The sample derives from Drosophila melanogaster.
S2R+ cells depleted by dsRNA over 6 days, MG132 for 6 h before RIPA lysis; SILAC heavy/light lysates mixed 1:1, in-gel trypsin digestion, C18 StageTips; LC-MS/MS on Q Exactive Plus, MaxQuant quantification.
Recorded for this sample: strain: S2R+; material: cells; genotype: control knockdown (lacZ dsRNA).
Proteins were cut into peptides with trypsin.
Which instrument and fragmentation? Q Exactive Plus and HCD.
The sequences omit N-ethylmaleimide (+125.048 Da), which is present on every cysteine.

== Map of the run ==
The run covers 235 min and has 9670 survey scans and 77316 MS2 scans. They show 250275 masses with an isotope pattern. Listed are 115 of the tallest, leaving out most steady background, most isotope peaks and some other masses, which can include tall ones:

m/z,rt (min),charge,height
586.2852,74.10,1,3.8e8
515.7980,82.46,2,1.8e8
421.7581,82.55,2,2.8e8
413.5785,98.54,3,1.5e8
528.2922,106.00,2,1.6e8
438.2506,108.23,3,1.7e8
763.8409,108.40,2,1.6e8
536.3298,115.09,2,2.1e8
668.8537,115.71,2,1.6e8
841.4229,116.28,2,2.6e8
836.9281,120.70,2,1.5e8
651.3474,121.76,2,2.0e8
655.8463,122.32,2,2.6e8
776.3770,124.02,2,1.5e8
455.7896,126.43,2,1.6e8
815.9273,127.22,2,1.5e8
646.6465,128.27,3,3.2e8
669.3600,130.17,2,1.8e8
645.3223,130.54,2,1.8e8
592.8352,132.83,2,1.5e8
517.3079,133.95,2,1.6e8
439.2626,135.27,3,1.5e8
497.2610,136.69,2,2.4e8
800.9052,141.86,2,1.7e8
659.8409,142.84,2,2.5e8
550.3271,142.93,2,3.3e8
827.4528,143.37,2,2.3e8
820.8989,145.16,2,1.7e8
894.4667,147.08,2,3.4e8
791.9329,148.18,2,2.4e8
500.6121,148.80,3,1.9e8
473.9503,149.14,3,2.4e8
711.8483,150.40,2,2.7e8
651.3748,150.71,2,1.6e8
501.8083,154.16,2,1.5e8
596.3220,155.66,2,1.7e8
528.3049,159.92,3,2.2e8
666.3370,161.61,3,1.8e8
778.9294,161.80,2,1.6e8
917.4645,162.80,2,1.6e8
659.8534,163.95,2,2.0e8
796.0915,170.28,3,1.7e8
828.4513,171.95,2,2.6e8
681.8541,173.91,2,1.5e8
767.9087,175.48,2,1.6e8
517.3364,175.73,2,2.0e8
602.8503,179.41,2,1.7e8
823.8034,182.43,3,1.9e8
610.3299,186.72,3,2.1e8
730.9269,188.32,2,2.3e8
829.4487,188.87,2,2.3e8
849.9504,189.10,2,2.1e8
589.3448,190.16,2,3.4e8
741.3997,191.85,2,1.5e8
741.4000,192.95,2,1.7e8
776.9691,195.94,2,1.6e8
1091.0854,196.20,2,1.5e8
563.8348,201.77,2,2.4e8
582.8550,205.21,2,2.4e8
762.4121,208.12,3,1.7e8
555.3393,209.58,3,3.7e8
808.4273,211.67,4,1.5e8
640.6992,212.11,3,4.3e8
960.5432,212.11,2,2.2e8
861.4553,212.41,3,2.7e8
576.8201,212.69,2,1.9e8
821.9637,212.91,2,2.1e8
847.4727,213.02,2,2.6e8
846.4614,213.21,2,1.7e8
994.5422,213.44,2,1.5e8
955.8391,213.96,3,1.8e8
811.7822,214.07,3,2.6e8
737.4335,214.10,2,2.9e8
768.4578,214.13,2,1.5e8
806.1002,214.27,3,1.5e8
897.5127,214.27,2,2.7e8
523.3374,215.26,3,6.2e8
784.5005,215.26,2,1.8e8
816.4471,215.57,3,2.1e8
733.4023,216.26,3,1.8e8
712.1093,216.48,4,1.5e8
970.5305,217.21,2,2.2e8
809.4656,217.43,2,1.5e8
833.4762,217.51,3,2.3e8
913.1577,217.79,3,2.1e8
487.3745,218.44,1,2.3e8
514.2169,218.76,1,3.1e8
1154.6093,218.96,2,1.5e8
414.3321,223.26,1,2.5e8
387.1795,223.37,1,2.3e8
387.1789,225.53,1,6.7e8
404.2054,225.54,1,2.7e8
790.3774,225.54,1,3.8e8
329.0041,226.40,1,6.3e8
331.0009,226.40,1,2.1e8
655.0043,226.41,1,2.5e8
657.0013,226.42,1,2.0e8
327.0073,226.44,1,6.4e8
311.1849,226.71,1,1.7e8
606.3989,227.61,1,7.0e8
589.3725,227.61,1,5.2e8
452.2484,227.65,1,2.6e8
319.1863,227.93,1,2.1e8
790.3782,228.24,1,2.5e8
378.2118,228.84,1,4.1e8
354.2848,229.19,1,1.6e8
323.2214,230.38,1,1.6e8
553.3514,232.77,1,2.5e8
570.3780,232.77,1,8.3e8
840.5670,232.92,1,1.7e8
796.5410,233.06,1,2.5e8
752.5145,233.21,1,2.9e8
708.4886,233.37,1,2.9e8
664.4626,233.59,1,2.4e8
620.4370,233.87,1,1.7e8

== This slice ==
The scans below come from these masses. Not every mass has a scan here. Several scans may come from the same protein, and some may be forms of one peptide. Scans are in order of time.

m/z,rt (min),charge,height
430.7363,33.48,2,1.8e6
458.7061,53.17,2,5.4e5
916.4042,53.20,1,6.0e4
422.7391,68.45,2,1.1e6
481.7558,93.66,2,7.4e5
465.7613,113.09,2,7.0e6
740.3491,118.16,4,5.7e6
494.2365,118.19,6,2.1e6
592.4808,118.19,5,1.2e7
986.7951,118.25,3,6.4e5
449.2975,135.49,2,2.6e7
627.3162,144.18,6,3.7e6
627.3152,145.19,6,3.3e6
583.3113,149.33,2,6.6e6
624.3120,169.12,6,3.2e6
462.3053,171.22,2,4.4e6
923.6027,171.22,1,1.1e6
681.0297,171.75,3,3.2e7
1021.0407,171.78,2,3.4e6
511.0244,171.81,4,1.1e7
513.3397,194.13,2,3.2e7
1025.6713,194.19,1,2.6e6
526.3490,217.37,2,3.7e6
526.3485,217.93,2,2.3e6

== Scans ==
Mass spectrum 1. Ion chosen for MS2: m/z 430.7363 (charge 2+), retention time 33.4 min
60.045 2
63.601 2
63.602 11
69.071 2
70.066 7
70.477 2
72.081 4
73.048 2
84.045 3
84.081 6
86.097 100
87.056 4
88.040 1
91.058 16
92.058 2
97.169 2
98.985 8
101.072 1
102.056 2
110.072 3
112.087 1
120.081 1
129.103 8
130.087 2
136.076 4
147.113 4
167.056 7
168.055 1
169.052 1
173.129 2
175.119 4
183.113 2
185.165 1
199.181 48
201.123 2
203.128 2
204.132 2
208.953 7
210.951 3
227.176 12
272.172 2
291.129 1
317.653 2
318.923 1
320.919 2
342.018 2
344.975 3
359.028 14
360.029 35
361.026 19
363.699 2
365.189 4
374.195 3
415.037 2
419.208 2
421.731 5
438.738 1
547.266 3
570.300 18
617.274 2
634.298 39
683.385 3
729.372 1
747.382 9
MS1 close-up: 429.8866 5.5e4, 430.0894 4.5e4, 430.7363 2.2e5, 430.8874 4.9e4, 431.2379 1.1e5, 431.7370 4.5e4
Possible peptides:
  ILSQM[+15.9949]PR	99%
Interpreted peaks:
| m/z | ion |
|---|---|
| 60.05 | imm(S) |
| 70.07 | imm(P) |
| 84.05 | imm(Q-NH3) |
| 86.10 | imm(L/I) |
| 101.07 | imm(Q) |
| 112.09 | imm(R-NH3) |
| 173.13 | internal LS-CO |
| 175.12 | y1 |
| 183.11 | internal LS-H2O |
| 199.18 | a2 |
| 201.12 | internal LS |
| 227.18 | b2 |
| 272.17 | y2 |
| 317.65 | y5++ |
| 365.19 | y6-H2O++ |
| 374.20 | y6++ |
| 419.21 | y3 |
| 421.73 | parent-H2O++ |
| 547.27 | y4 |
| 570.30 | y5-CH4SO |
| 617.27 | y5-NH3 |
| 634.30 | y5 |
| 683.39 | y6-CH4SO |
| 729.37 | y6-H2O |
| 747.38 | y6 |

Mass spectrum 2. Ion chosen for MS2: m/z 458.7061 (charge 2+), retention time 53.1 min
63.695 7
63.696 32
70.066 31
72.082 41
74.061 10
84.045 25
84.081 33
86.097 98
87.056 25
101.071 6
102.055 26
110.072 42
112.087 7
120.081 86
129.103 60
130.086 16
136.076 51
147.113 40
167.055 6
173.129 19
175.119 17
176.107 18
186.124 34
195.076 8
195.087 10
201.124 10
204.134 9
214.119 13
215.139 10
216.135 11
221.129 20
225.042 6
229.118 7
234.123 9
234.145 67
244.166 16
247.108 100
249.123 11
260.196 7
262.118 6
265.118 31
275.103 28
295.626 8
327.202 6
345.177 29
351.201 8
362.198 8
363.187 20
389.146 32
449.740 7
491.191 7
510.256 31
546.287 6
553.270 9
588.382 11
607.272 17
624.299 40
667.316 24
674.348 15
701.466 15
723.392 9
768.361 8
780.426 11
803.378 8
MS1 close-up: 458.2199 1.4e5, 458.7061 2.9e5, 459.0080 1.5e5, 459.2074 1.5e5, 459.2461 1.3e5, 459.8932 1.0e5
Possible peptides:
  EYNFESK	99%
Interpreted peaks:
| m/z | ion |
|---|---|
| 84.05 | imm(E-H2O) |
| 84.08 | imm(K-NH3) |
| 87.06 | imm(N) |
| 102.06 | a1 |
| 120.08 | imm(F) |
| 129.10 | y1-H2O |
| 130.09 | y1-NH3 |
| 136.08 | imm(Y) |
| 147.11 | y1 |
| 216.14 | y2-H2O |
| 234.15 | y2 |
| 265.12 | a2 |
| 275.10 | b2-H2O |
| 345.18 | y3-H2O |
| 363.19 | y3 |
| 389.15 | b3-H2O |
| 510.26 | y4 |
| 607.27 | y5-NH3 |
| 624.30 | y5 |

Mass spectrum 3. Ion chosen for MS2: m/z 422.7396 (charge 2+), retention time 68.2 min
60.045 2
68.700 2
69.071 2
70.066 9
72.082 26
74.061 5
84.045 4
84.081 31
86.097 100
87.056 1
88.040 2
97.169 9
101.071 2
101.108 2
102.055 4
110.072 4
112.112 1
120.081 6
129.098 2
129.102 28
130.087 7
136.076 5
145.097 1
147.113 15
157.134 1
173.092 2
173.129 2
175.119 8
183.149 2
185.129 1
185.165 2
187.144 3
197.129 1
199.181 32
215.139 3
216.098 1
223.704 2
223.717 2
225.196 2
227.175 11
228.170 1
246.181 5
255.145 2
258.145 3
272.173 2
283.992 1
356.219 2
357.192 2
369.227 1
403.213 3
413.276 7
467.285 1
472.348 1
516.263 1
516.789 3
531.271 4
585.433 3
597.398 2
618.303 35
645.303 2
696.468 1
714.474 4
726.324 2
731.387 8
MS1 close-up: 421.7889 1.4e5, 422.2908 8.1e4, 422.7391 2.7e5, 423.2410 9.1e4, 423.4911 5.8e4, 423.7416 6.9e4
Compared with scan 1, the neutral mass is about 15.99 Da lighter. The peaks in common include that scan's b2, y1 and y2. Moved by the same mass: scan 1's y3 to 403.21, y4 to 531.27, y5 to 618.30, y6 to 731.39.
Possible peptides:
  ILSQMPR	99%
Interpreted peaks:
| m/z | ion |
|---|---|
| 60.05 | imm(S) |
| 70.07 | imm(P) |
| 84.05 | imm(Q-NH3) |
| 86.10 | imm(L/I) |
| 101.07 | imm(Q) |
| 175.12 | y1 |
| 199.18 | a2 |
| 216.10 | internal SQ |
| 227.18 | b2 |
| 255.15 | y2-NH3 |
| 272.17 | y2 |
| 357.19 | y6-H2O++ |
| 403.21 | y3 |
| 531.27 | y4 |
| 618.30 | y5 |
| 731.39 | y6 |

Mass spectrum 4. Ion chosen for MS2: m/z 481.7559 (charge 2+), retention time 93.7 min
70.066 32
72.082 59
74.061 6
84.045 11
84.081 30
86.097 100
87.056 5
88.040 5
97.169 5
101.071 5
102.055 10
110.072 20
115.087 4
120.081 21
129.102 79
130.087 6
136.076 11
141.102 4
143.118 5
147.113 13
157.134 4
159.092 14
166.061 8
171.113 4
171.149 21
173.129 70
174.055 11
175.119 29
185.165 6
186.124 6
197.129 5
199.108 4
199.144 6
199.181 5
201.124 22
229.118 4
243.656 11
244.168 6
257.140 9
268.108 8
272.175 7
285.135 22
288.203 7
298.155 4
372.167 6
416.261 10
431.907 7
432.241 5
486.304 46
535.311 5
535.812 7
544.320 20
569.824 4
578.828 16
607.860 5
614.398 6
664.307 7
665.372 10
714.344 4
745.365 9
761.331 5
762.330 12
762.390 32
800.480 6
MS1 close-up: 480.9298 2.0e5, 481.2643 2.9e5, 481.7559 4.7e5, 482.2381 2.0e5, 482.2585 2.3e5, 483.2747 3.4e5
Possible peptides:
  SLW[+31.9898]QQIR	90%
Interpreted peaks:
| m/z | ion |
|---|---|
| 84.05 | imm(Q-NH3) |
| 86.10 | imm(L/I) |
| 101.07 | imm(Q) |
| 159.09 | imm(W) |
| 173.13 | a2 |
| 175.12 | y1 |
| 201.12 | b2 |
| 288.20 | y2 |
| 416.26 | y3 |
| 544.32 | y4 |
| 745.37 | y5-NH3 |
| 762.39 | y5 |

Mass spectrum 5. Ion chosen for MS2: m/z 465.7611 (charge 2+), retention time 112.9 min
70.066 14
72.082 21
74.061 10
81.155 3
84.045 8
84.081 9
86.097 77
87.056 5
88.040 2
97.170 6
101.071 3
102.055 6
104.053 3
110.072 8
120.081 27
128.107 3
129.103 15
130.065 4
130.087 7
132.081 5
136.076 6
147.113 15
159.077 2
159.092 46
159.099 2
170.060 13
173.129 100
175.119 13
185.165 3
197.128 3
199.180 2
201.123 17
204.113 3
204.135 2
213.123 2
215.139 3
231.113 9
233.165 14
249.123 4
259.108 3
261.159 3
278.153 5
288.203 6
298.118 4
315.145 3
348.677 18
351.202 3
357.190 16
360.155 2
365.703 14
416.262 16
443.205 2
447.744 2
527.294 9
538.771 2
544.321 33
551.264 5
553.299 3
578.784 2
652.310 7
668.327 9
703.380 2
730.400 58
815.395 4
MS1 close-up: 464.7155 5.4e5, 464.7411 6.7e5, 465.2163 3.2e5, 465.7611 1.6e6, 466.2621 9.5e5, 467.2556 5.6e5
Compared with scan 4, the neutral mass is about 31.99 Da lighter. Shared peaks include scan 4's b2, y1, y2, y3 and y4. Moved by the same mass: scan 4's y5 to 730.40.
Possible peptides:
  SLWQQIR	99%
Interpreted peaks:
| m/z | ion |
|---|---|
| 84.05 | imm(Q-NH3) |
| 86.10 | imm(L/I) |
| 101.07 | imm(Q) |
| 159.09 | imm(W) |
| 173.13 | a2 |
| 175.12 | y1 |
| 201.12 | b2 |
| 288.20 | y2 |
| 315.15 | internal WQ |
| 357.19 | y5-NH3++ |
| 365.70 | y5++ |
| 416.26 | y3 |
| 443.21 | internal WQQ |
| 527.29 | y4-NH3 |
| 544.32 | y4 |
| 730.40 | y5 |

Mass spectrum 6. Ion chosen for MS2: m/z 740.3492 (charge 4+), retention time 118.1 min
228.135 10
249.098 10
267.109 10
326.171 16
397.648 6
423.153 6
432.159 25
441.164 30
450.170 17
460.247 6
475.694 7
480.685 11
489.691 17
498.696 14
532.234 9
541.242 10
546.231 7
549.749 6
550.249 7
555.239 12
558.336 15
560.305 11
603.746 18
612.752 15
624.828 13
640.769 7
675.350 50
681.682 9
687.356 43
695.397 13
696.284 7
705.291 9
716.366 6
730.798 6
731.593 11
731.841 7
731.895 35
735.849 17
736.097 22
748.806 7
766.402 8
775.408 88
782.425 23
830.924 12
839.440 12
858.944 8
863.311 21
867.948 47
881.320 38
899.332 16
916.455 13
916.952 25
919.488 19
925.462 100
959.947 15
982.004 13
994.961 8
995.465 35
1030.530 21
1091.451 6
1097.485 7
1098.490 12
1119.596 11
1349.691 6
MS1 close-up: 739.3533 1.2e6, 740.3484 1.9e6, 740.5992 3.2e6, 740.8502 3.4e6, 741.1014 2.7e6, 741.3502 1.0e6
Possible peptides:
  EHM[+15.9949]SHSSSPIDGQSLTESLHSHGINVR	99%
Interpreted peaks:
| m/z | ion |
|---|---|
| 228.14 | internal IN |
| 249.10 | b2-H2O |
| 267.11 | b2 |
| 326.17 | internal PID |
| 397.65 | b7-H2O++ |
| 441.16 | b8-H2O++ |
| 450.17 | b8++ |
| 460.25 | y8++ |
| 489.69 | b9-H2O++ |
| 498.70 | b9++ |
| 546.23 | b10-H2O++ |
| 555.24 | b10++ |
| 558.34 | y5 |
| 560.31 | y10++ |
| 603.75 | b11-H2O++ |
| 612.75 | b11++ |
| 624.83 | y11++ |
| 675.35 | y12++ |
| 687.36 | y19+++ |
| 695.40 | y6 |
| 696.28 | b13-H2O++ |
| 705.29 | b13++ |
| 716.37 | y20+++ |
| 731.90 | y13++ |
| 735.85 | parent-H2O++++ |
| 736.10 | parent-NH3++++ |
| 748.81 | b14++ |
| 766.40 | y14-H2O++ |
| 775.41 | y14++ |
| 782.43 | y7 |
| 830.92 | y15-NH3++ |
| 839.44 | y15++ |
| 858.94 | y16-H2O++ |
| 867.95 | y16++ |
| 881.32 | b8-H2O |
| 899.33 | b8 |
| 916.46 | y17-H2O++ |
| 916.95 | y17-NH3++ |
| 919.49 | y8 |
| 925.46 | y17++ |
| 982.00 | y18++ |
| 1030.53 | y19++ |
| 1091.45 | b10-H2O |
| 1119.60 | y10 |
| 1349.69 | y12 |

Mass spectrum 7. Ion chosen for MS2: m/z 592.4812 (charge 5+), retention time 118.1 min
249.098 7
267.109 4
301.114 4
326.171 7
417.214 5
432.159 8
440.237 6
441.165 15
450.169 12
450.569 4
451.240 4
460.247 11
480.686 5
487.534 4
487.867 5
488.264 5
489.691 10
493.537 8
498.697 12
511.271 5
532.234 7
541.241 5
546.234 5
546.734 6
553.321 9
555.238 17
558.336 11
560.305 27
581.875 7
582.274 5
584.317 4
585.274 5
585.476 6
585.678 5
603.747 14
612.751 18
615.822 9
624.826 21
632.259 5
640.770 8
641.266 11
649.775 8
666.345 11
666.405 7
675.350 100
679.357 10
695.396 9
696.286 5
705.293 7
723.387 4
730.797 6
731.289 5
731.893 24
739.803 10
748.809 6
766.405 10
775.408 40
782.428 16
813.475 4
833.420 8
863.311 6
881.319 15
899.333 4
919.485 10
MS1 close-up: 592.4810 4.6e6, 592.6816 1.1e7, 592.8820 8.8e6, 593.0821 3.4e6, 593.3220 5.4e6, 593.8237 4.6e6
Same neutral mass as scan 6, in a different charge state and at about the same time. The peaks in common include scan 6's y7, y8, y8++, y10++, y11++, y12++, y13++ and y14++.
Possible peptides:
  EHM[+15.9949]SHSSSPIDGQSLTESLHSHGINVR	99%
Interpreted peaks:
| m/z | ion |
|---|---|
| 249.10 | b2-H2O |
| 267.11 | b2 |
| 301.11 | internal DGQ |
| 326.17 | internal PID |
| 441.17 | b8-H2O++ |
| 450.17 | b8++ |
| 450.57 | y12+++ |
| 451.24 | y8-H2O++ |
| 460.25 | y8++ |
| 488.26 | y13+++ |
| 489.69 | b9-H2O++ |
| 498.70 | b9++ |
| 546.23 | b10-H2O++ |
| 546.73 | b10-H2O++ isotope |
| 555.24 | b10++ |
| 558.34 | y5 |
| 560.31 | y10++ |
| 603.75 | b11-H2O++ |
| 612.75 | b11++ |
| 615.82 | y11-H2O++ |
| 624.83 | y11++ |
| 632.26 | b12-H2O++ |
| 641.27 | b12++ |
| 666.35 | y12-H2O++ |
| 675.35 | y12++ |
| 695.40 | y6 |
| 696.29 | b13-H2O++ |
| 705.29 | b13++ |
| 731.89 | y13++ |
| 739.80 | b14-H2O++ |
| 748.81 | b14++ |
| 766.41 | y14-H2O++ |
| 775.41 | y14++ |
| 782.43 | y7 |
| 881.32 | b8-H2O |
| 899.33 | b8 |
| 919.49 | y8 |
Likely interfering peptide: GSVEFLLHAGR, 2+, precursor 593.32. Ions: y4 440.24, y5 553.32, y6 666.41, y7 813.48

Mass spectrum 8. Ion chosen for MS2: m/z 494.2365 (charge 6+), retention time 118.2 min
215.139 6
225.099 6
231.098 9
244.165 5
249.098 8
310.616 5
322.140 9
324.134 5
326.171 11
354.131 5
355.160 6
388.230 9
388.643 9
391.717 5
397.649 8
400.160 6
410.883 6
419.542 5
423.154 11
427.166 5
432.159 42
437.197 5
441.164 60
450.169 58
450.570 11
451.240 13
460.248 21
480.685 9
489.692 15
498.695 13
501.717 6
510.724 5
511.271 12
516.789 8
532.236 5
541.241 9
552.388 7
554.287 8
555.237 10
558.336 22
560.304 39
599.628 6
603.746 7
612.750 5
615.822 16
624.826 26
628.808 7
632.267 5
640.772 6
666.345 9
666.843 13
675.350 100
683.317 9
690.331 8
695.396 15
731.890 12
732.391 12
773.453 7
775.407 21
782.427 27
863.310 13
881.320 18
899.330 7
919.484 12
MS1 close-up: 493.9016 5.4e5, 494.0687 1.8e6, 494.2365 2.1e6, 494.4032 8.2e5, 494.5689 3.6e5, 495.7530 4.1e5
Possible peptides:
  EHM[+15.9949]SHSSSPIDGQSLTESLHSHGINVR as its M+2 isotope	95%
Interpreted peaks:
| m/z | ion |
|---|---|
| 215.14 | internal LT |
| 225.10 | internal SH |
| 231.10 | internal TE |
| 249.10 | b2-H2O |
| 310.62 | b5-H2O++ |
| 326.17 | internal PID |
| 354.13 | b6-H2O++ |
| 388.23 | y3 |
| 391.72 | y7++ |
| 397.65 | b7-H2O++ |
| 441.16 | b8-H2O++ |
| 450.17 | b8++ |
| 450.57 | y12+++ |
| 451.24 | y8-H2O++ |
| 460.25 | y8++ |
| 489.69 | b9-H2O++ |
| 498.70 | b9++ |
| 516.79 | y9++ |
| 555.24 | b10++ |
| 558.34 | y5 |
| 560.30 | y10++ |
| 603.75 | b11-H2O++ |
| 612.75 | b11++ |
| 615.82 | y11-H2O++ |
| 624.83 | y11++ |
| 666.35 | y12-H2O++ |
| 666.84 | y12-H2O++ isotope |
| 675.35 | y12++ |
| 695.40 | y6 |
| 731.89 | y13++ |
| 732.39 | y13++ isotope |
| 775.41 | y14++ |
| 782.43 | y7 |
| 881.32 | b8-H2O |
| 899.33 | b8 |
| 919.48 | y8 |

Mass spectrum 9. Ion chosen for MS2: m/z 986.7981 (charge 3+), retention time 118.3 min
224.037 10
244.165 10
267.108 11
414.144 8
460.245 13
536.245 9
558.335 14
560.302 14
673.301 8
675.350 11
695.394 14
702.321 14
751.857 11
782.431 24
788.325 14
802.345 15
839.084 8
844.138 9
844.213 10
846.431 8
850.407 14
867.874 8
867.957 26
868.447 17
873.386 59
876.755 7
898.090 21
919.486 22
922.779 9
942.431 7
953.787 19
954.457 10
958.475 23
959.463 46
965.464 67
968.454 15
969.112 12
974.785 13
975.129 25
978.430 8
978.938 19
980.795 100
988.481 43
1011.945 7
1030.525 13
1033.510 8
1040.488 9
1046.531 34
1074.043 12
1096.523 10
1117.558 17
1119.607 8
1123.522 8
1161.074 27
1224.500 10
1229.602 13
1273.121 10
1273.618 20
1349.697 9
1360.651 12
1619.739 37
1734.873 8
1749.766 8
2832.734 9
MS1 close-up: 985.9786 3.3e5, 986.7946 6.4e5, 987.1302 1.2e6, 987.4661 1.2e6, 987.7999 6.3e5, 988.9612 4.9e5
Same neutral mass as scan 7, at another charge and at about the same time. Recurring here: scan 7's b2, y5, y6, y7, y8, y8++, y10++ and y12++.
Possible peptides:
  EHM[+15.9949]SHSSSPIDGQSLTESLHSHGINVR	99%
Interpreted peaks:
| m/z | ion |
|---|---|
| 267.11 | b2 |
| 414.14 | b3 |
| 460.25 | y8++ |
| 558.34 | y5 |
| 560.30 | y10++ |
| 675.35 | y12++ |
| 695.39 | y6 |
| 782.43 | y7 |
| 898.09 | y25+++ |
| 919.49 | y8 |
| 965.46 | parent-CH4SO+++ |
| 980.80 | parent-H2O+++ |
| 1011.95 | b19-NH3++ |
| 1030.53 | y19++ |
| 1074.04 | y20++ |
| 1117.56 | y21++ |
| 1119.61 | y10 |
| 1161.07 | y22++ |
| 1224.50 | b11 |
| 1229.60 | y23++ |
| 1273.12 | y24++ |
| 1273.62 | y24++ isotope |
| 1349.70 | y12 |
| 1734.87 | y16 |

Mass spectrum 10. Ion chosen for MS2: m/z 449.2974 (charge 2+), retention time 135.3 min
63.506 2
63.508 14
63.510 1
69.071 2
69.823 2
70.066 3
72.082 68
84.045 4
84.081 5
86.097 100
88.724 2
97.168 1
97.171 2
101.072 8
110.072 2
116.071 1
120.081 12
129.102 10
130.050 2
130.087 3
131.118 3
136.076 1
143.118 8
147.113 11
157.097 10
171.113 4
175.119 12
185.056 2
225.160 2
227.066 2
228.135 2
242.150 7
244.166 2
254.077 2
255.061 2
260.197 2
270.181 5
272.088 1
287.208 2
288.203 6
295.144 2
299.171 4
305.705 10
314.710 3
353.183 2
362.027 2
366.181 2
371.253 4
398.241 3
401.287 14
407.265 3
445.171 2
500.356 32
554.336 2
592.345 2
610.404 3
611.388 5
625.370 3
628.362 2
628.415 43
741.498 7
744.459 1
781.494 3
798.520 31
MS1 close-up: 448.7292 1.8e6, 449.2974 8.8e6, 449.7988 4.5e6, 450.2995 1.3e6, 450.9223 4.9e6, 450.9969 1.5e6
Possible peptides:
  VGIQVLLR	99%
Interpreted peaks:
| m/z | ion |
|---|---|
| 72.08 | imm(V) |
| 84.05 | imm(Q-NH3) |
| 86.10 | imm(L/I) |
| 101.07 | imm(Q) |
| 129.10 | a2 |
| 143.12 | internal GI-CO |
| 157.10 | b2 |
| 171.11 | internal GI |
| 175.12 | y1 |
| 228.14 | internal QV |
| 242.15 | internal IQ |
| 270.18 | b3 |
| 288.20 | y2 |
| 299.17 | internal GIQ |
| 314.71 | y5++ |
| 371.25 | y6++ |
| 398.24 | b4 |
| 401.29 | y3 |
| 500.36 | y4 |
| 611.39 | y5-NH3 |
| 628.42 | y5 |
| 741.50 | y6 |
| 781.49 | y7-NH3 |
| 798.52 | y7 |

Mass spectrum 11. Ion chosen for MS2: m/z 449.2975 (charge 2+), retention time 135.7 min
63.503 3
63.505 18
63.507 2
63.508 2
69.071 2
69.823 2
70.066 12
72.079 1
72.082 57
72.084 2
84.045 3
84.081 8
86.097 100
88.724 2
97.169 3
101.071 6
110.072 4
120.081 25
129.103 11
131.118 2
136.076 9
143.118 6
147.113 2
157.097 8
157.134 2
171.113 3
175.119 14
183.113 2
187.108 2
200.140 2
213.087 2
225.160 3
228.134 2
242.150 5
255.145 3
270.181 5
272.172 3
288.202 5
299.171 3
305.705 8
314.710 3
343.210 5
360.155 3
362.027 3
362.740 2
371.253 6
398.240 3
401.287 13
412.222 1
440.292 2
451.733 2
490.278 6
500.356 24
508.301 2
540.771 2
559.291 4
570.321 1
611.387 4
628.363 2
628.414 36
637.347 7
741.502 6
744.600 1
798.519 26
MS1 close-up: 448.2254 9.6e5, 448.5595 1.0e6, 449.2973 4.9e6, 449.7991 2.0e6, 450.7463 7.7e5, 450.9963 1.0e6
Same precursor as scan 10 and at about the same time. Shared peaks include scan 10's y2, y3, y4, y5, y5++, y6, y6++ and y7.
Possible peptides:
  VGIQVLLR	99%
Interpreted peaks:
| m/z | ion |
|---|---|
| 72.08 | imm(V) |
| 84.05 | imm(Q-NH3) |
| 86.10 | imm(L/I) |
| 101.07 | imm(Q) |
| 129.10 | a2 |
| 143.12 | internal GI-CO |
| 157.10 | b2 |
| 171.11 | internal GI |
| 175.12 | y1 |
| 228.13 | internal QV |
| 242.15 | internal IQ |
| 270.18 | b3 |
| 288.20 | y2 |
| 299.17 | internal GIQ |
| 314.71 | y5++ |
| 362.74 | y6-NH3++ |
| 371.25 | y6++ |
| 398.24 | b4 |
| 401.29 | y3 |
| 440.29 | parent-H2O++ |
| 500.36 | y4 |
| 611.39 | y5-NH3 |
| 628.41 | y5 |
| 741.50 | y6 |
| 798.52 | y7 |
Likely interfering peptide: KAPDFM[+15.9949]FFAPR, 3+, precursor 448.23. Ions: b2 200.14, y2 272.17, y3 343.21, b4 412.22, y4 490.28, b5 559.29, y5 637.35

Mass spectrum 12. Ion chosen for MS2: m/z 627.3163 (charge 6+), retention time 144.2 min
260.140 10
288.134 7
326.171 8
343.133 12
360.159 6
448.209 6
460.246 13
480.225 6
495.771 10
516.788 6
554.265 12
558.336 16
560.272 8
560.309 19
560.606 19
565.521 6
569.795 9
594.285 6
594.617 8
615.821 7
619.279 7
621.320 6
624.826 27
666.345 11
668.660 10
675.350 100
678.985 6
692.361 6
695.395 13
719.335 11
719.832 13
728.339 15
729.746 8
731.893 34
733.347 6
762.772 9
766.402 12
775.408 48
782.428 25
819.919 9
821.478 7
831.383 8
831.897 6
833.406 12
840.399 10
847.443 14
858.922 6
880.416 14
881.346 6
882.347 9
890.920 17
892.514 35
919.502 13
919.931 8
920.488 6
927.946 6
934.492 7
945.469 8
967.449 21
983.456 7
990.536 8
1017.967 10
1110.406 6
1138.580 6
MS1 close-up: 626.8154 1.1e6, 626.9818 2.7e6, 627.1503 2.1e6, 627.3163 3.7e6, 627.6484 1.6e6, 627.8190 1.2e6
Possible peptides:
  QIPAFIKEHM[+15.9949]SHSSSPIDGQSLTESLHSHGINVR as its M+3 isotope	75%
  Q[+0.9840]IPAFIKEHM[+15.9949]SHSSSPIDGQSLTESLHSHGINVR as its M+2 isotope	5%
Interpreted peaks for the first candidate:
| m/z | ion |
|---|---|
| 326.17 | internal PID |
| 460.25 | y8++ |
| 516.79 | y9++ |
| 558.34 | y5 |
| 560.31 | y10++ |
| 615.82 | y11-H2O++ |
| 624.83 | y11++ |
| 666.35 | y12-H2O++ |
| 675.35 | y12++ |
| 695.40 | y6 |
| 731.89 | y13++ |
| 766.40 | y14-H2O++ |
| 775.41 | y14++ |
| 782.43 | y7 |
| 840.40 | b15-NH3++ |
| 945.47 | b17-NH3++ |

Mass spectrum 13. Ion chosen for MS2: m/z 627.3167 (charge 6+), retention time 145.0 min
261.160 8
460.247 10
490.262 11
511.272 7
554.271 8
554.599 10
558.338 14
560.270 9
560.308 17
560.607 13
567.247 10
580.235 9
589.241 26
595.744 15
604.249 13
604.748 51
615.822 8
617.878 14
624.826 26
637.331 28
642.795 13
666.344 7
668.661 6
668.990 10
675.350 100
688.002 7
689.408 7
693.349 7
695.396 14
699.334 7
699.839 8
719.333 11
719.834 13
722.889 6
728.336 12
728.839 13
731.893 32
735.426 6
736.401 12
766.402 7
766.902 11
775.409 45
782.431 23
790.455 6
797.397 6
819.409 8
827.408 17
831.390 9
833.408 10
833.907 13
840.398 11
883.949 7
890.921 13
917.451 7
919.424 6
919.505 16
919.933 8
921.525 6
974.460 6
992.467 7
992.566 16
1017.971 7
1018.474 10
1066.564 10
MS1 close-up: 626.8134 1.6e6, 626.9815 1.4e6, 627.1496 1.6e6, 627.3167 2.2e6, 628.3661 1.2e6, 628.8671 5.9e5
Possible peptides:
  QIPAFIKEHM[+15.9949]SHSSSPIDGQSLTESLHSHGINVR as its M+3 isotope	80%
Interpreted peaks:
| m/z | ion |
|---|---|
| 460.25 | y8++ |
| 558.34 | y5 |
| 560.31 | y10++ |
| 615.82 | y11-H2O++ |
| 624.83 | y11++ |
| 666.34 | y12-H2O++ |
| 675.35 | y12++ |
| 695.40 | y6 |
| 722.89 | y13-H2O++ |
| 731.89 | y13++ |
| 766.40 | y14-H2O++ |
| 766.90 | y14-NH3++ |
| 775.41 | y14++ |
| 782.43 | y7 |
| 840.40 | b15-NH3++ |

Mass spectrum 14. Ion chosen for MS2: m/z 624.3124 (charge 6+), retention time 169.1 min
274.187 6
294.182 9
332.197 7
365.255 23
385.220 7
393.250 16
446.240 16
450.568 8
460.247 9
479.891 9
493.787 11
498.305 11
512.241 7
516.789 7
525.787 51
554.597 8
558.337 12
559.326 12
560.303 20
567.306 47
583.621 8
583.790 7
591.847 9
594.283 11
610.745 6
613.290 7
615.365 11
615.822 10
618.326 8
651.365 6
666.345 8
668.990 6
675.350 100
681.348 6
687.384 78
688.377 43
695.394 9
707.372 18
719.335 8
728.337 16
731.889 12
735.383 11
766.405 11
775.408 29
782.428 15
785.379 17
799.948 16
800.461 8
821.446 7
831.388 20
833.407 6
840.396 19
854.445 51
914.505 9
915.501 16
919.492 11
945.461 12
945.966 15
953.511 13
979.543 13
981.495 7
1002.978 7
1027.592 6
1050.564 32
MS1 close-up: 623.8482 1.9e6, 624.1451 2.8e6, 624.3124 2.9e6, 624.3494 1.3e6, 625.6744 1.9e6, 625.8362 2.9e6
Relative to scan 9, the neutral mass is about 782.46 Da heavier. Recurring here: scan 9's y5, y6, y7, y8, y8++, y10++ and y12++.
Possible peptides:
  Q[+0.9840]IPAFIKEHMSHSSSPIDGQSLTESLHSHGINVR	55%
  QIPAFIKEHMSHSSSPIDGQ[+0.9840]SLTESLHSHGINVR	25%
  QIPAFIKEHMSHSSSPIDGQSLTESLHSHGINVR as its M+1 isotope	5%
Interpreted peaks for the first candidate:
| m/z | ion |
|---|---|
| 274.19 | y2 |
| 332.20 | internal AFI |
| 450.57 | y12+++ |
| 460.25 | y8++ |
| 516.79 | y9++ |
| 558.34 | y5 |
| 560.30 | y10++ |
| 615.82 | y11-H2O++ |
| 666.35 | y12-H2O++ |
| 675.35 | y12++ |
| 695.39 | y6 |
| 731.89 | y13++ |
| 766.41 | y14-H2O++ |
| 775.41 | y14++ |
| 782.43 | y7 |
| 919.49 | y8 |

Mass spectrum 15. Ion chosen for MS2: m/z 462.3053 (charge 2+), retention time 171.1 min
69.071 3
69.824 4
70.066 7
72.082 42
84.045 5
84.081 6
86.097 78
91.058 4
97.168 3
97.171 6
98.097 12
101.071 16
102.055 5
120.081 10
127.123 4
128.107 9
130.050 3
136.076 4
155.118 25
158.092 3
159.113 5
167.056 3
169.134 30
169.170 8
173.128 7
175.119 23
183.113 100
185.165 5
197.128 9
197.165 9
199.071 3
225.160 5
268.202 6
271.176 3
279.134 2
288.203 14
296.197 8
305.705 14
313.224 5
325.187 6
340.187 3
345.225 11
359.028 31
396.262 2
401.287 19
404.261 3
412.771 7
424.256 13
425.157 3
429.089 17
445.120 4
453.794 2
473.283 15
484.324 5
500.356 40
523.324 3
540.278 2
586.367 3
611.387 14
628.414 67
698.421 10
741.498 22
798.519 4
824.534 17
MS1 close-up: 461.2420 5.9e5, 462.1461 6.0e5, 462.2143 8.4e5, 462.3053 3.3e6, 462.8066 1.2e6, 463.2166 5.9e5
Against scan 11, this peptide measures about 26.02 Da heavier. Recurring here: that scan's y1, y2, y3, y4, y5, y6 and y7. Moved by the same mass: that scan's b2 to 183.11, b3 to 296.20, b4 to 424.26.
Possible peptides:
  [+26.0157]-VGIQVLLR	85%
Interpreted peaks:
| m/z | ion |
|---|---|
| 72.08 | imm(V) |
| 84.05 | imm(Q-NH3) |
| 86.10 | imm(L/I) |
| 98.10 | a1 |
| 101.07 | imm(Q) |
| 155.12 | a2 |
| 158.09 | y1-NH3 |
| 175.12 | y1 |
| 183.11 | b2 |
| 268.20 | a3 |
| 271.18 | y2-NH3 |
| 288.20 | y2 |
| 296.20 | b3 |
| 396.26 | a4 |
| 401.29 | y3 |
| 424.26 | b4 |
| 453.79 | parent-NH3++ |
| 500.36 | y4 |
| 523.32 | b5 |
| 611.39 | y5-NH3 |
| 628.41 | y5 |
| 741.50 | y6 |
| 798.52 | y7 |

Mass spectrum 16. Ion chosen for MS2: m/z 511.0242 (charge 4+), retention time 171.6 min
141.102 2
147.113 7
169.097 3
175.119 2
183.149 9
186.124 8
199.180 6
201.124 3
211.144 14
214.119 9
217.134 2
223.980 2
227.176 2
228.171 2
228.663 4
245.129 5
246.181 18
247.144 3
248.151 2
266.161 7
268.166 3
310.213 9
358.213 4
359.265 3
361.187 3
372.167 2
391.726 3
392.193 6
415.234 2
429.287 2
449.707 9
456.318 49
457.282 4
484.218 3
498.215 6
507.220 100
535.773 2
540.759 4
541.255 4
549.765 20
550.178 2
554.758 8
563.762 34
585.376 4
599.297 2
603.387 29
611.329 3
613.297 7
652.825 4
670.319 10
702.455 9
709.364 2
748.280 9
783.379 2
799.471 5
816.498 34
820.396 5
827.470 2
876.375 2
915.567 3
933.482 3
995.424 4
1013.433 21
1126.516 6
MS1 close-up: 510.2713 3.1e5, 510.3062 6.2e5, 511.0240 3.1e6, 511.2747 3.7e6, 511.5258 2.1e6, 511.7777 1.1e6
Possible peptides:
  HKPTFGDDDIVNVFPIVK	99%
Interpreted peaks:
| m/z | ion |
|---|---|
| 147.11 | y1 |
| 183.15 | internal PI-CO |
| 186.12 | internal VN-CO |
| 211.14 | internal PI |
| 214.12 | internal VN |
| 217.13 | internal FP-CO |
| 228.17 | y2-H2O |
| 228.66 | y4++ |
| 245.13 | internal FP |
| 246.18 | y2 |
| 247.14 | internal VF |
| 248.15 | b2-H2O |
| 266.16 | b2 |
| 310.21 | internal PIV |
| 358.21 | internal FPI |
| 359.27 | y3 |
| 361.19 | internal NVF |
| 392.19 | b7++ |
| 449.71 | b8++ |
| 456.32 | y4 |
| 457.28 | internal VFPI |
| 498.22 | b9-H2O++ |
| 507.22 | b9++ |
| 554.76 | b10-H2O++ |
| 563.76 | b10++ |
| 603.39 | y5 |
| 611.33 | b5 |
| 613.30 | b11++ |
| 670.32 | b12++ |
| 702.46 | y6 |
| 783.38 | b7 |
| 799.47 | y7-NH3 |
| 816.50 | y7 |
| 915.57 | y8 |
| 995.42 | b9-H2O |
| 1013.43 | b9 |
| 1126.52 | b10 |

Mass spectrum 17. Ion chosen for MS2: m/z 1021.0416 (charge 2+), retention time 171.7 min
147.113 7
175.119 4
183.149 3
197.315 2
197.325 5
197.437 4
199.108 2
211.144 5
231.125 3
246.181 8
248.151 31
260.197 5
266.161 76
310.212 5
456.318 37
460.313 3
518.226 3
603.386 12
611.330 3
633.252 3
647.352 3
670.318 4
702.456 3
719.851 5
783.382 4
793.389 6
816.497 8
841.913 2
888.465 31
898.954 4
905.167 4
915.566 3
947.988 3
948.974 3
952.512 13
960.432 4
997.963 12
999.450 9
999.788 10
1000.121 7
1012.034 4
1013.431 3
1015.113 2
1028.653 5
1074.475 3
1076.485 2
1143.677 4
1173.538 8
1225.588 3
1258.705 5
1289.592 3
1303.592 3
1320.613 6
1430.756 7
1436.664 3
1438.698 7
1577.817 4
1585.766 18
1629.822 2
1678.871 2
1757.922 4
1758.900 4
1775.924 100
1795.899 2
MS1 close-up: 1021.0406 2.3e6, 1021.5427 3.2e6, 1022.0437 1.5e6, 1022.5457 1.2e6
The same neutral mass as scan 16, at another charge and at about the same time. Recurring here: that scan's b12++, y1, y2, y4, y5, y6, y7 and y8.
Possible peptides:
  HKPTFGDDDIVNVFPIVK	99%
Interpreted peaks:
| m/z | ion |
|---|---|
| 147.11 | y1 |
| 183.15 | internal PI-CO |
| 199.11 | internal PT |
| 211.14 | internal PI |
| 246.18 | y2 |
| 248.15 | b2-H2O |
| 266.16 | b2 |
| 310.21 | internal PIV |
| 456.32 | y4 |
| 518.23 | internal PTFGD |
| 603.39 | y5 |
| 611.33 | b5 |
| 633.25 | internal PTFGDD |
| 670.32 | b12++ |
| 702.46 | y6 |
| 719.85 | b13++ |
| 783.38 | b7 |
| 793.39 | b14++ |
| 816.50 | y7 |
| 841.91 | b15++ |
| 888.47 | y16++ |
| 915.57 | y8 |
| 947.99 | b17++ |
| 952.51 | y17++ |
| 1012.03 | parent-H2O++ |
| 1013.43 | b9 |
| 1028.65 | y9 |
| 1143.68 | y10 |
| 1225.59 | b11 |
| 1258.71 | y11 |
| 1430.76 | y13 |
| 1438.70 | b13 |
| 1577.82 | y14 |
| 1585.77 | b14 |
| 1678.87 | y15 |
| 1757.92 | y16-H2O |
| 1758.90 | y16-NH3 |
| 1775.92 | y16 |
| 1795.90 | b16 |

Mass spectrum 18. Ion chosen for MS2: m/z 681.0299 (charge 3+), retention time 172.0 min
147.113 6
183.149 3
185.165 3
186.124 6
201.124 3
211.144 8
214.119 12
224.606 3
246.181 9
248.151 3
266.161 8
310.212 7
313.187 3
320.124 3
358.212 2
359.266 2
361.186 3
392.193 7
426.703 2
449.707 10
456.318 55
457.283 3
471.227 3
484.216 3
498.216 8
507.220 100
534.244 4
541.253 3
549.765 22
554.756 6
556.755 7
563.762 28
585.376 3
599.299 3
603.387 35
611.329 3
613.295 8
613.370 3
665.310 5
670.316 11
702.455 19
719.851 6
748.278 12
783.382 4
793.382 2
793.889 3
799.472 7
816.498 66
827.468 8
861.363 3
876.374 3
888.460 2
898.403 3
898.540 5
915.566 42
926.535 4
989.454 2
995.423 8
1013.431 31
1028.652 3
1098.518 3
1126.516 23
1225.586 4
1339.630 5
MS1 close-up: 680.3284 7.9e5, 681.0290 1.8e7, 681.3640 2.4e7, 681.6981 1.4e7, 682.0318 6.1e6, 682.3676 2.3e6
Same neutral mass as scan 16, in a different charge state and at about the same time. Recurring here: that scan's y1, y2, y3, y4, y5, y6, y7 and y8.
Possible peptides:
  HKPTFGDDDIVNVFPIVK	99%
Interpreted peaks:
| m/z | ion |
|---|---|
| 147.11 | y1 |
| 183.15 | internal PI-CO |
| 186.12 | internal VN-CO |
| 211.14 | internal PI |
| 214.12 | internal VN |
| 246.18 | y2 |
| 248.15 | b2-H2O |
| 266.16 | b2 |
| 310.21 | internal PIV |
| 313.19 | internal VNV |
| 320.12 | internal FGD |
| 358.21 | internal FPI |
| 359.27 | y3 |
| 361.19 | internal NVF |
| 392.19 | b7++ |
| 449.71 | b8++ |
| 456.32 | y4 |
| 457.28 | internal VFPI |
| 498.22 | b9-H2O++ |
| 507.22 | b9++ |
| 554.76 | b10-H2O++ |
| 563.76 | b10++ |
| 603.39 | y5 |
| 611.33 | b5 |
| 613.30 | b11++ |
| 670.32 | b12++ |
| 702.46 | y6 |
| 719.85 | b13++ |
| 783.38 | b7 |
| 793.38 | b14++ |
| 793.89 | b14++ isotope |
| 799.47 | y7-NH3 |
| 816.50 | y7 |
| 888.46 | y16++ |
| 898.40 | b8 |
| 898.54 | y8-NH3 |
| 915.57 | y8 |
| 995.42 | b9-H2O |
| 1013.43 | b9 |
| 1028.65 | y9 |
| 1098.52 | a10 |
| 1126.52 | b10 |
| 1225.59 | b11 |
| 1339.63 | b12 |

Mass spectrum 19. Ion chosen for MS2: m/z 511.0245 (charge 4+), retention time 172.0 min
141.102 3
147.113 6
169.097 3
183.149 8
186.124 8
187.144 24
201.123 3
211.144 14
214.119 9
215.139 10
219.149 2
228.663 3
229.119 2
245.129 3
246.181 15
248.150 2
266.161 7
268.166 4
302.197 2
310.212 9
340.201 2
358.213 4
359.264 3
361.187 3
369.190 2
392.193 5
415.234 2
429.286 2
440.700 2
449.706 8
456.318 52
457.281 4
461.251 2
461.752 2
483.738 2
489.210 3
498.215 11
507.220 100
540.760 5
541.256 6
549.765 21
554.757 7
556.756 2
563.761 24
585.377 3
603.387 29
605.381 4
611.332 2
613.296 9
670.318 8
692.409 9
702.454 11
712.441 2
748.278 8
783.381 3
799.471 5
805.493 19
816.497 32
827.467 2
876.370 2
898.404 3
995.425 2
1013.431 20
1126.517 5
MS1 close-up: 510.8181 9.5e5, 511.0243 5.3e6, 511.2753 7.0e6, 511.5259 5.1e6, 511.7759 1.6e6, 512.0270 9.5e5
Same neutral mass as scan 17, in a different charge state and at about the same time. Recurring here: scan 17's b9, b12++, y1, y2, y4, y5, y6 and y7.
Possible peptides:
  HKPTFGDDDIVNVFPIVK	99%
Interpreted peaks:
| m/z | ion |
|---|---|
| 147.11 | y1 |
| 183.15 | internal PI-CO |
| 186.12 | internal VN-CO |
| 201.12 | internal DI-CO |
| 211.14 | internal PI |
| 214.12 | internal VN |
| 228.66 | y4++ |
| 229.12 | internal DI |
| 245.13 | internal FP |
| 246.18 | y2 |
| 248.15 | b2-H2O |
| 266.16 | b2 |
| 302.20 | y5++ |
| 310.21 | internal PIV |
| 358.21 | internal FPI |
| 359.26 | y3 |
| 361.19 | internal NVF |
| 392.19 | b7++ |
| 440.70 | b8-H2O++ |
| 449.71 | b8++ |
| 456.32 | y4 |
| 457.28 | internal VFPI |
| 498.22 | b9-H2O++ |
| 507.22 | b9++ |
| 554.76 | b10-H2O++ |
| 563.76 | b10++ |
| 603.39 | y5 |
| 611.33 | b5 |
| 613.30 | b11++ |
| 670.32 | b12++ |
| 702.45 | y6 |
| 783.38 | b7 |
| 799.47 | y7-NH3 |
| 816.50 | y7 |
| 898.40 | b8 |
| 995.43 | b9-H2O |
| 1013.43 | b9 |
| 1126.52 | b10 |

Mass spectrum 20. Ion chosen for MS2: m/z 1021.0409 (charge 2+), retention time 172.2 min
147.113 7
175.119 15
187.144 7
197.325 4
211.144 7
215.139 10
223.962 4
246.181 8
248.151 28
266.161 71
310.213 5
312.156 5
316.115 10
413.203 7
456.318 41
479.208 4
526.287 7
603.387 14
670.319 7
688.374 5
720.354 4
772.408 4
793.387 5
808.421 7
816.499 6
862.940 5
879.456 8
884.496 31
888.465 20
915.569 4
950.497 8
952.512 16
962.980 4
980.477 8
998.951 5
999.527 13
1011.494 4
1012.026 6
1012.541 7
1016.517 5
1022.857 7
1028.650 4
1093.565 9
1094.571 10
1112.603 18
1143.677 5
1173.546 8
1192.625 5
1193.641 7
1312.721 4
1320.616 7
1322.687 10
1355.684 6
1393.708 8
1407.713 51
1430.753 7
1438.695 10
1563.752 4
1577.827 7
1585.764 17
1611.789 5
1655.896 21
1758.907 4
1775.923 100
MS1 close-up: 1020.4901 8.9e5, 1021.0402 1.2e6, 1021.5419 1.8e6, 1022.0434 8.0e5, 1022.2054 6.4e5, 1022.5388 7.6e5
Same neutral mass as scan 16, at another charge. Shared peaks include that scan's b2, b12++, y1, y2, y4, y5, y7 and y8.
Possible peptides:
  HKPTFGDDDIVNVFPIVK	99%
Interpreted peaks:
| m/z | ion |
|---|---|
| 147.11 | y1 |
| 211.14 | internal PI |
| 246.18 | y2 |
| 248.15 | b2-H2O |
| 266.16 | b2 |
| 310.21 | internal PIV |
| 456.32 | y4 |
| 603.39 | y5 |
| 670.32 | b12++ |
| 793.39 | b14++ |
| 816.50 | y7 |
| 879.46 | y16-H2O++ |
| 888.47 | y16++ |
| 915.57 | y8 |
| 952.51 | y17++ |
| 1028.65 | y9 |
| 1143.68 | y10 |
| 1430.75 | y13 |
| 1438.70 | b13 |
| 1577.83 | y14 |
| 1585.76 | b14 |
| 1758.91 | y16-NH3 |
| 1775.92 | y16 |

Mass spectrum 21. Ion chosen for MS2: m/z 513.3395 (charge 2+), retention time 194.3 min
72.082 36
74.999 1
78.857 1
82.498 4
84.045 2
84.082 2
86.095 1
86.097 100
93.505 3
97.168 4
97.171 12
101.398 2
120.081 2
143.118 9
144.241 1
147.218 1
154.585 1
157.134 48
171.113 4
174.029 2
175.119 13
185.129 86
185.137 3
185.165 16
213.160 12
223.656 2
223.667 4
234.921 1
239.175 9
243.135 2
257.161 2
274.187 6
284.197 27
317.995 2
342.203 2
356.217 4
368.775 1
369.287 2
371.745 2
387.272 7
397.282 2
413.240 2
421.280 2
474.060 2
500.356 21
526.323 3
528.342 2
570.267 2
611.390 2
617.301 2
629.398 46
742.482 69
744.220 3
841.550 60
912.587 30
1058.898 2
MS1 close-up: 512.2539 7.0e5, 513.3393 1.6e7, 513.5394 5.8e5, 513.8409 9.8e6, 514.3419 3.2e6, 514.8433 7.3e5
Possible peptides:
  IAVLELIVR	99%
Interpreted peaks:
| m/z | ion |
|---|---|
| 72.08 | imm(V) |
| 84.05 | imm(E-H2O) |
| 86.10 | imm(L/I) |
| 143.12 | internal AV-CO |
| 157.13 | a2 |
| 171.11 | internal AV |
| 175.12 | y1 |
| 185.13 | b2 |
| 185.17 | internal VL-CO |
| 213.16 | internal VL |
| 243.14 | internal LE |
| 257.16 | y2-NH3 |
| 274.19 | y2 |
| 284.20 | b3 |
| 342.20 | internal VLE |
| 356.22 | internal LEL |
| 369.29 | a4 |
| 371.75 | y6++ |
| 387.27 | y3 |
| 397.28 | b4 |
| 413.24 | internal AVLE |
| 421.28 | y7++ |
| 500.36 | y4 |
| 526.32 | b5 |
| 611.39 | y5-H2O |
| 629.40 | y5 |
| 742.48 | y6 |
| 841.55 | y7 |
| 912.59 | y8 |

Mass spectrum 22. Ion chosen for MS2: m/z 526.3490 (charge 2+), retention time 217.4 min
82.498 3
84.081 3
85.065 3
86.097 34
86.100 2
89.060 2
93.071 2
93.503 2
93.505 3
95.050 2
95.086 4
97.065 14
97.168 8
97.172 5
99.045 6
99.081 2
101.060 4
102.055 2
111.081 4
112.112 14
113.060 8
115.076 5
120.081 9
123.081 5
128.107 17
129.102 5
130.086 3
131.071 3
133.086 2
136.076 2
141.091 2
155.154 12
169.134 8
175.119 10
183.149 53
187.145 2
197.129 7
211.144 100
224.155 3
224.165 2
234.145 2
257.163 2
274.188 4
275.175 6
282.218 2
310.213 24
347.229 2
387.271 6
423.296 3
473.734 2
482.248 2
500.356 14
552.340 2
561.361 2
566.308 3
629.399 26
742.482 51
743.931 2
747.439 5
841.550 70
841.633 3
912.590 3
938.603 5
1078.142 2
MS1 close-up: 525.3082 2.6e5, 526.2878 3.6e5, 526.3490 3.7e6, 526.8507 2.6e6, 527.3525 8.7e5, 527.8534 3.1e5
Against scan 21, this peptide measures about 26.02 Da heavier. Recurring here: scan 21's y1, y2, y3, y4, y5, y6, y7 and y8. Moved by the same mass: that scan's b2 to 211.14, b3 to 310.21, b4 to 423.30, b5 to 552.34.
Possible peptides:
  [+26.0157]-IAVLELIVR	80%
Interpreted peaks:
| m/z | ion |
|---|---|
| 86.10 | imm(L/I) |
| 102.06 | imm(E) |
| 112.11 | a1 |
| 175.12 | y1 |
| 183.15 | a2 |
| 211.14 | b2 |
| 257.16 | y2-NH3 |
| 274.19 | y2 |
| 282.22 | a3 |
| 310.21 | b3 |
| 387.27 | y3 |
| 423.30 | b4 |
| 500.36 | y4 |
| 552.34 | b5 |
| 629.40 | y5 |
| 742.48 | y6 |
| 841.55 | y7 |
| 912.59 | y8 |

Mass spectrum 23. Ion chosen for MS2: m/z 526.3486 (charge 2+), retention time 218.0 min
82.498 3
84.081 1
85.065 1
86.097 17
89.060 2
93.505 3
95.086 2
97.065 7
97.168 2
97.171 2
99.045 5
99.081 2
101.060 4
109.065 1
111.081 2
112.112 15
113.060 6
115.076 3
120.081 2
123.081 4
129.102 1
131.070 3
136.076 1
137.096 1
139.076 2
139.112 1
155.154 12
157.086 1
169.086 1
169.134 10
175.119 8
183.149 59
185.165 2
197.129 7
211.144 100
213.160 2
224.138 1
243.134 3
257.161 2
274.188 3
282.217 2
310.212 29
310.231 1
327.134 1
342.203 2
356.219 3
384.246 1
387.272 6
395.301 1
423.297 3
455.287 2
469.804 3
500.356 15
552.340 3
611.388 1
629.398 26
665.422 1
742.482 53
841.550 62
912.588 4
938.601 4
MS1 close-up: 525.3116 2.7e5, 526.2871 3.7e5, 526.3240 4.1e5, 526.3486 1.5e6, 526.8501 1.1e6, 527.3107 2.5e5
Against scan 21, the neutral mass is about 26.02 Da heavier. The peaks in common include scan 21's y1, y2, y3, y4, y5, y6, y7 and y8. Shifted by that mass: scan 21's b2 to 211.14, b3 to 310.21, b4 to 423.30, b5 to 552.34.
Possible peptides:
  [+26.0157]-IAVLELIVR	80%
Interpreted peaks:
| m/z | ion |
|---|---|
| 86.10 | imm(L/I) |
| 112.11 | a1 |
| 175.12 | y1 |
| 183.15 | a2 |
| 185.17 | internal VL-CO |
| 211.14 | b2 |
| 213.16 | internal VL |
| 243.13 | internal LE |
| 257.16 | y2-NH3 |
| 274.19 | y2 |
| 282.22 | a3 |
| 310.21 | b3 |
| 342.20 | internal VLE |
| 356.22 | internal LEL |
| 387.27 | y3 |
| 395.30 | a4 |
| 423.30 | b4 |
| 455.29 | internal VLEL |
| 500.36 | y4 |
| 552.34 | b5 |
| 611.39 | y5-H2O |
| 629.40 | y5 |
| 665.42 | b6 |
| 742.48 | y6 |
| 841.55 | y7 |
| 912.59 | y8 |

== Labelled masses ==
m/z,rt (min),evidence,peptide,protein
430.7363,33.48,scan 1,ILSQM[+15.9949]PR,clu
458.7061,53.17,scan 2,EYNFESK,clu
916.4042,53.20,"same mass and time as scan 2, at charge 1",EYNFESK,clu
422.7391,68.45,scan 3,ILSQMPR,clu
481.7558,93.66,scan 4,SLW[+31.9898]QQIR,clu
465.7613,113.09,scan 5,SLWQQIR,clu
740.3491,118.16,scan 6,EHM[+15.9949]SHSSSPIDGQSLTESLHSHGINVR,clu
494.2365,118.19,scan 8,EHM[+15.9949]SHSSSPIDGQSLTESLHSHGINVR as its M+2 isotope,clu
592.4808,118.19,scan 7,EHM[+15.9949]SHSSSPIDGQSLTESLHSHGINVR,clu
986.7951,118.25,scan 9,EHM[+15.9949]SHSSSPIDGQSLTESLHSHGINVR,clu
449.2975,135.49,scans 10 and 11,VGIQVLLR,clu
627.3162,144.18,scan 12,QIPAFIKEHM[+15.9949]SHSSSPIDGQSLTESLHSHGINVR as its M+3 isotope (uncertain),"clu, if the peptide is right"
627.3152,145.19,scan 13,QIPAFIKEHM[+15.9949]SHSSSPIDGQSLTESLHSHGINVR as its M+3 isotope (uncertain),"clu, if the peptide is right"
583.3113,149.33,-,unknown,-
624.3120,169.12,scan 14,Q[+0.9840]IPAFIKEHMSHSSSPIDGQSLTESLHSHGINVR (uncertain),clu
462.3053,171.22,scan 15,[+26.0157]-VGIQVLLR,clu
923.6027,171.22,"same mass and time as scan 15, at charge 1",[+26.0157]-VGIQVLLR,clu
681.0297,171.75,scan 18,HKPTFGDDDIVNVFPIVK,clu
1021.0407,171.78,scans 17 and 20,HKPTFGDDDIVNVFPIVK,clu
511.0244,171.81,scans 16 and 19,HKPTFGDDDIVNVFPIVK,clu
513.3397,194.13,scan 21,IAVLELIVR,clu
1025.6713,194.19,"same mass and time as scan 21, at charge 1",IAVLELIVR,clu
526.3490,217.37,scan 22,[+26.0157]-IAVLELIVR (uncertain),"clu, if the peptide is right"
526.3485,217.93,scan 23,[+26.0157]-IAVLELIVR (uncertain),"clu, if the peptide is right"

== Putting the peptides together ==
- Scans 1, 2, 3, 4, 5, 6, 7, 8, 9, 10, 11, 14, 15, 16, 17, 18, 19, 20 and 21: 8 peptides of Protein clueless (clu, A1ZAB5). These scans cover residues 858-891, 899-905, 912-920, 1018-1024 and 1062-1094 of its 1448 residues. Scans 12, 13, 22 and 23 may belong here too.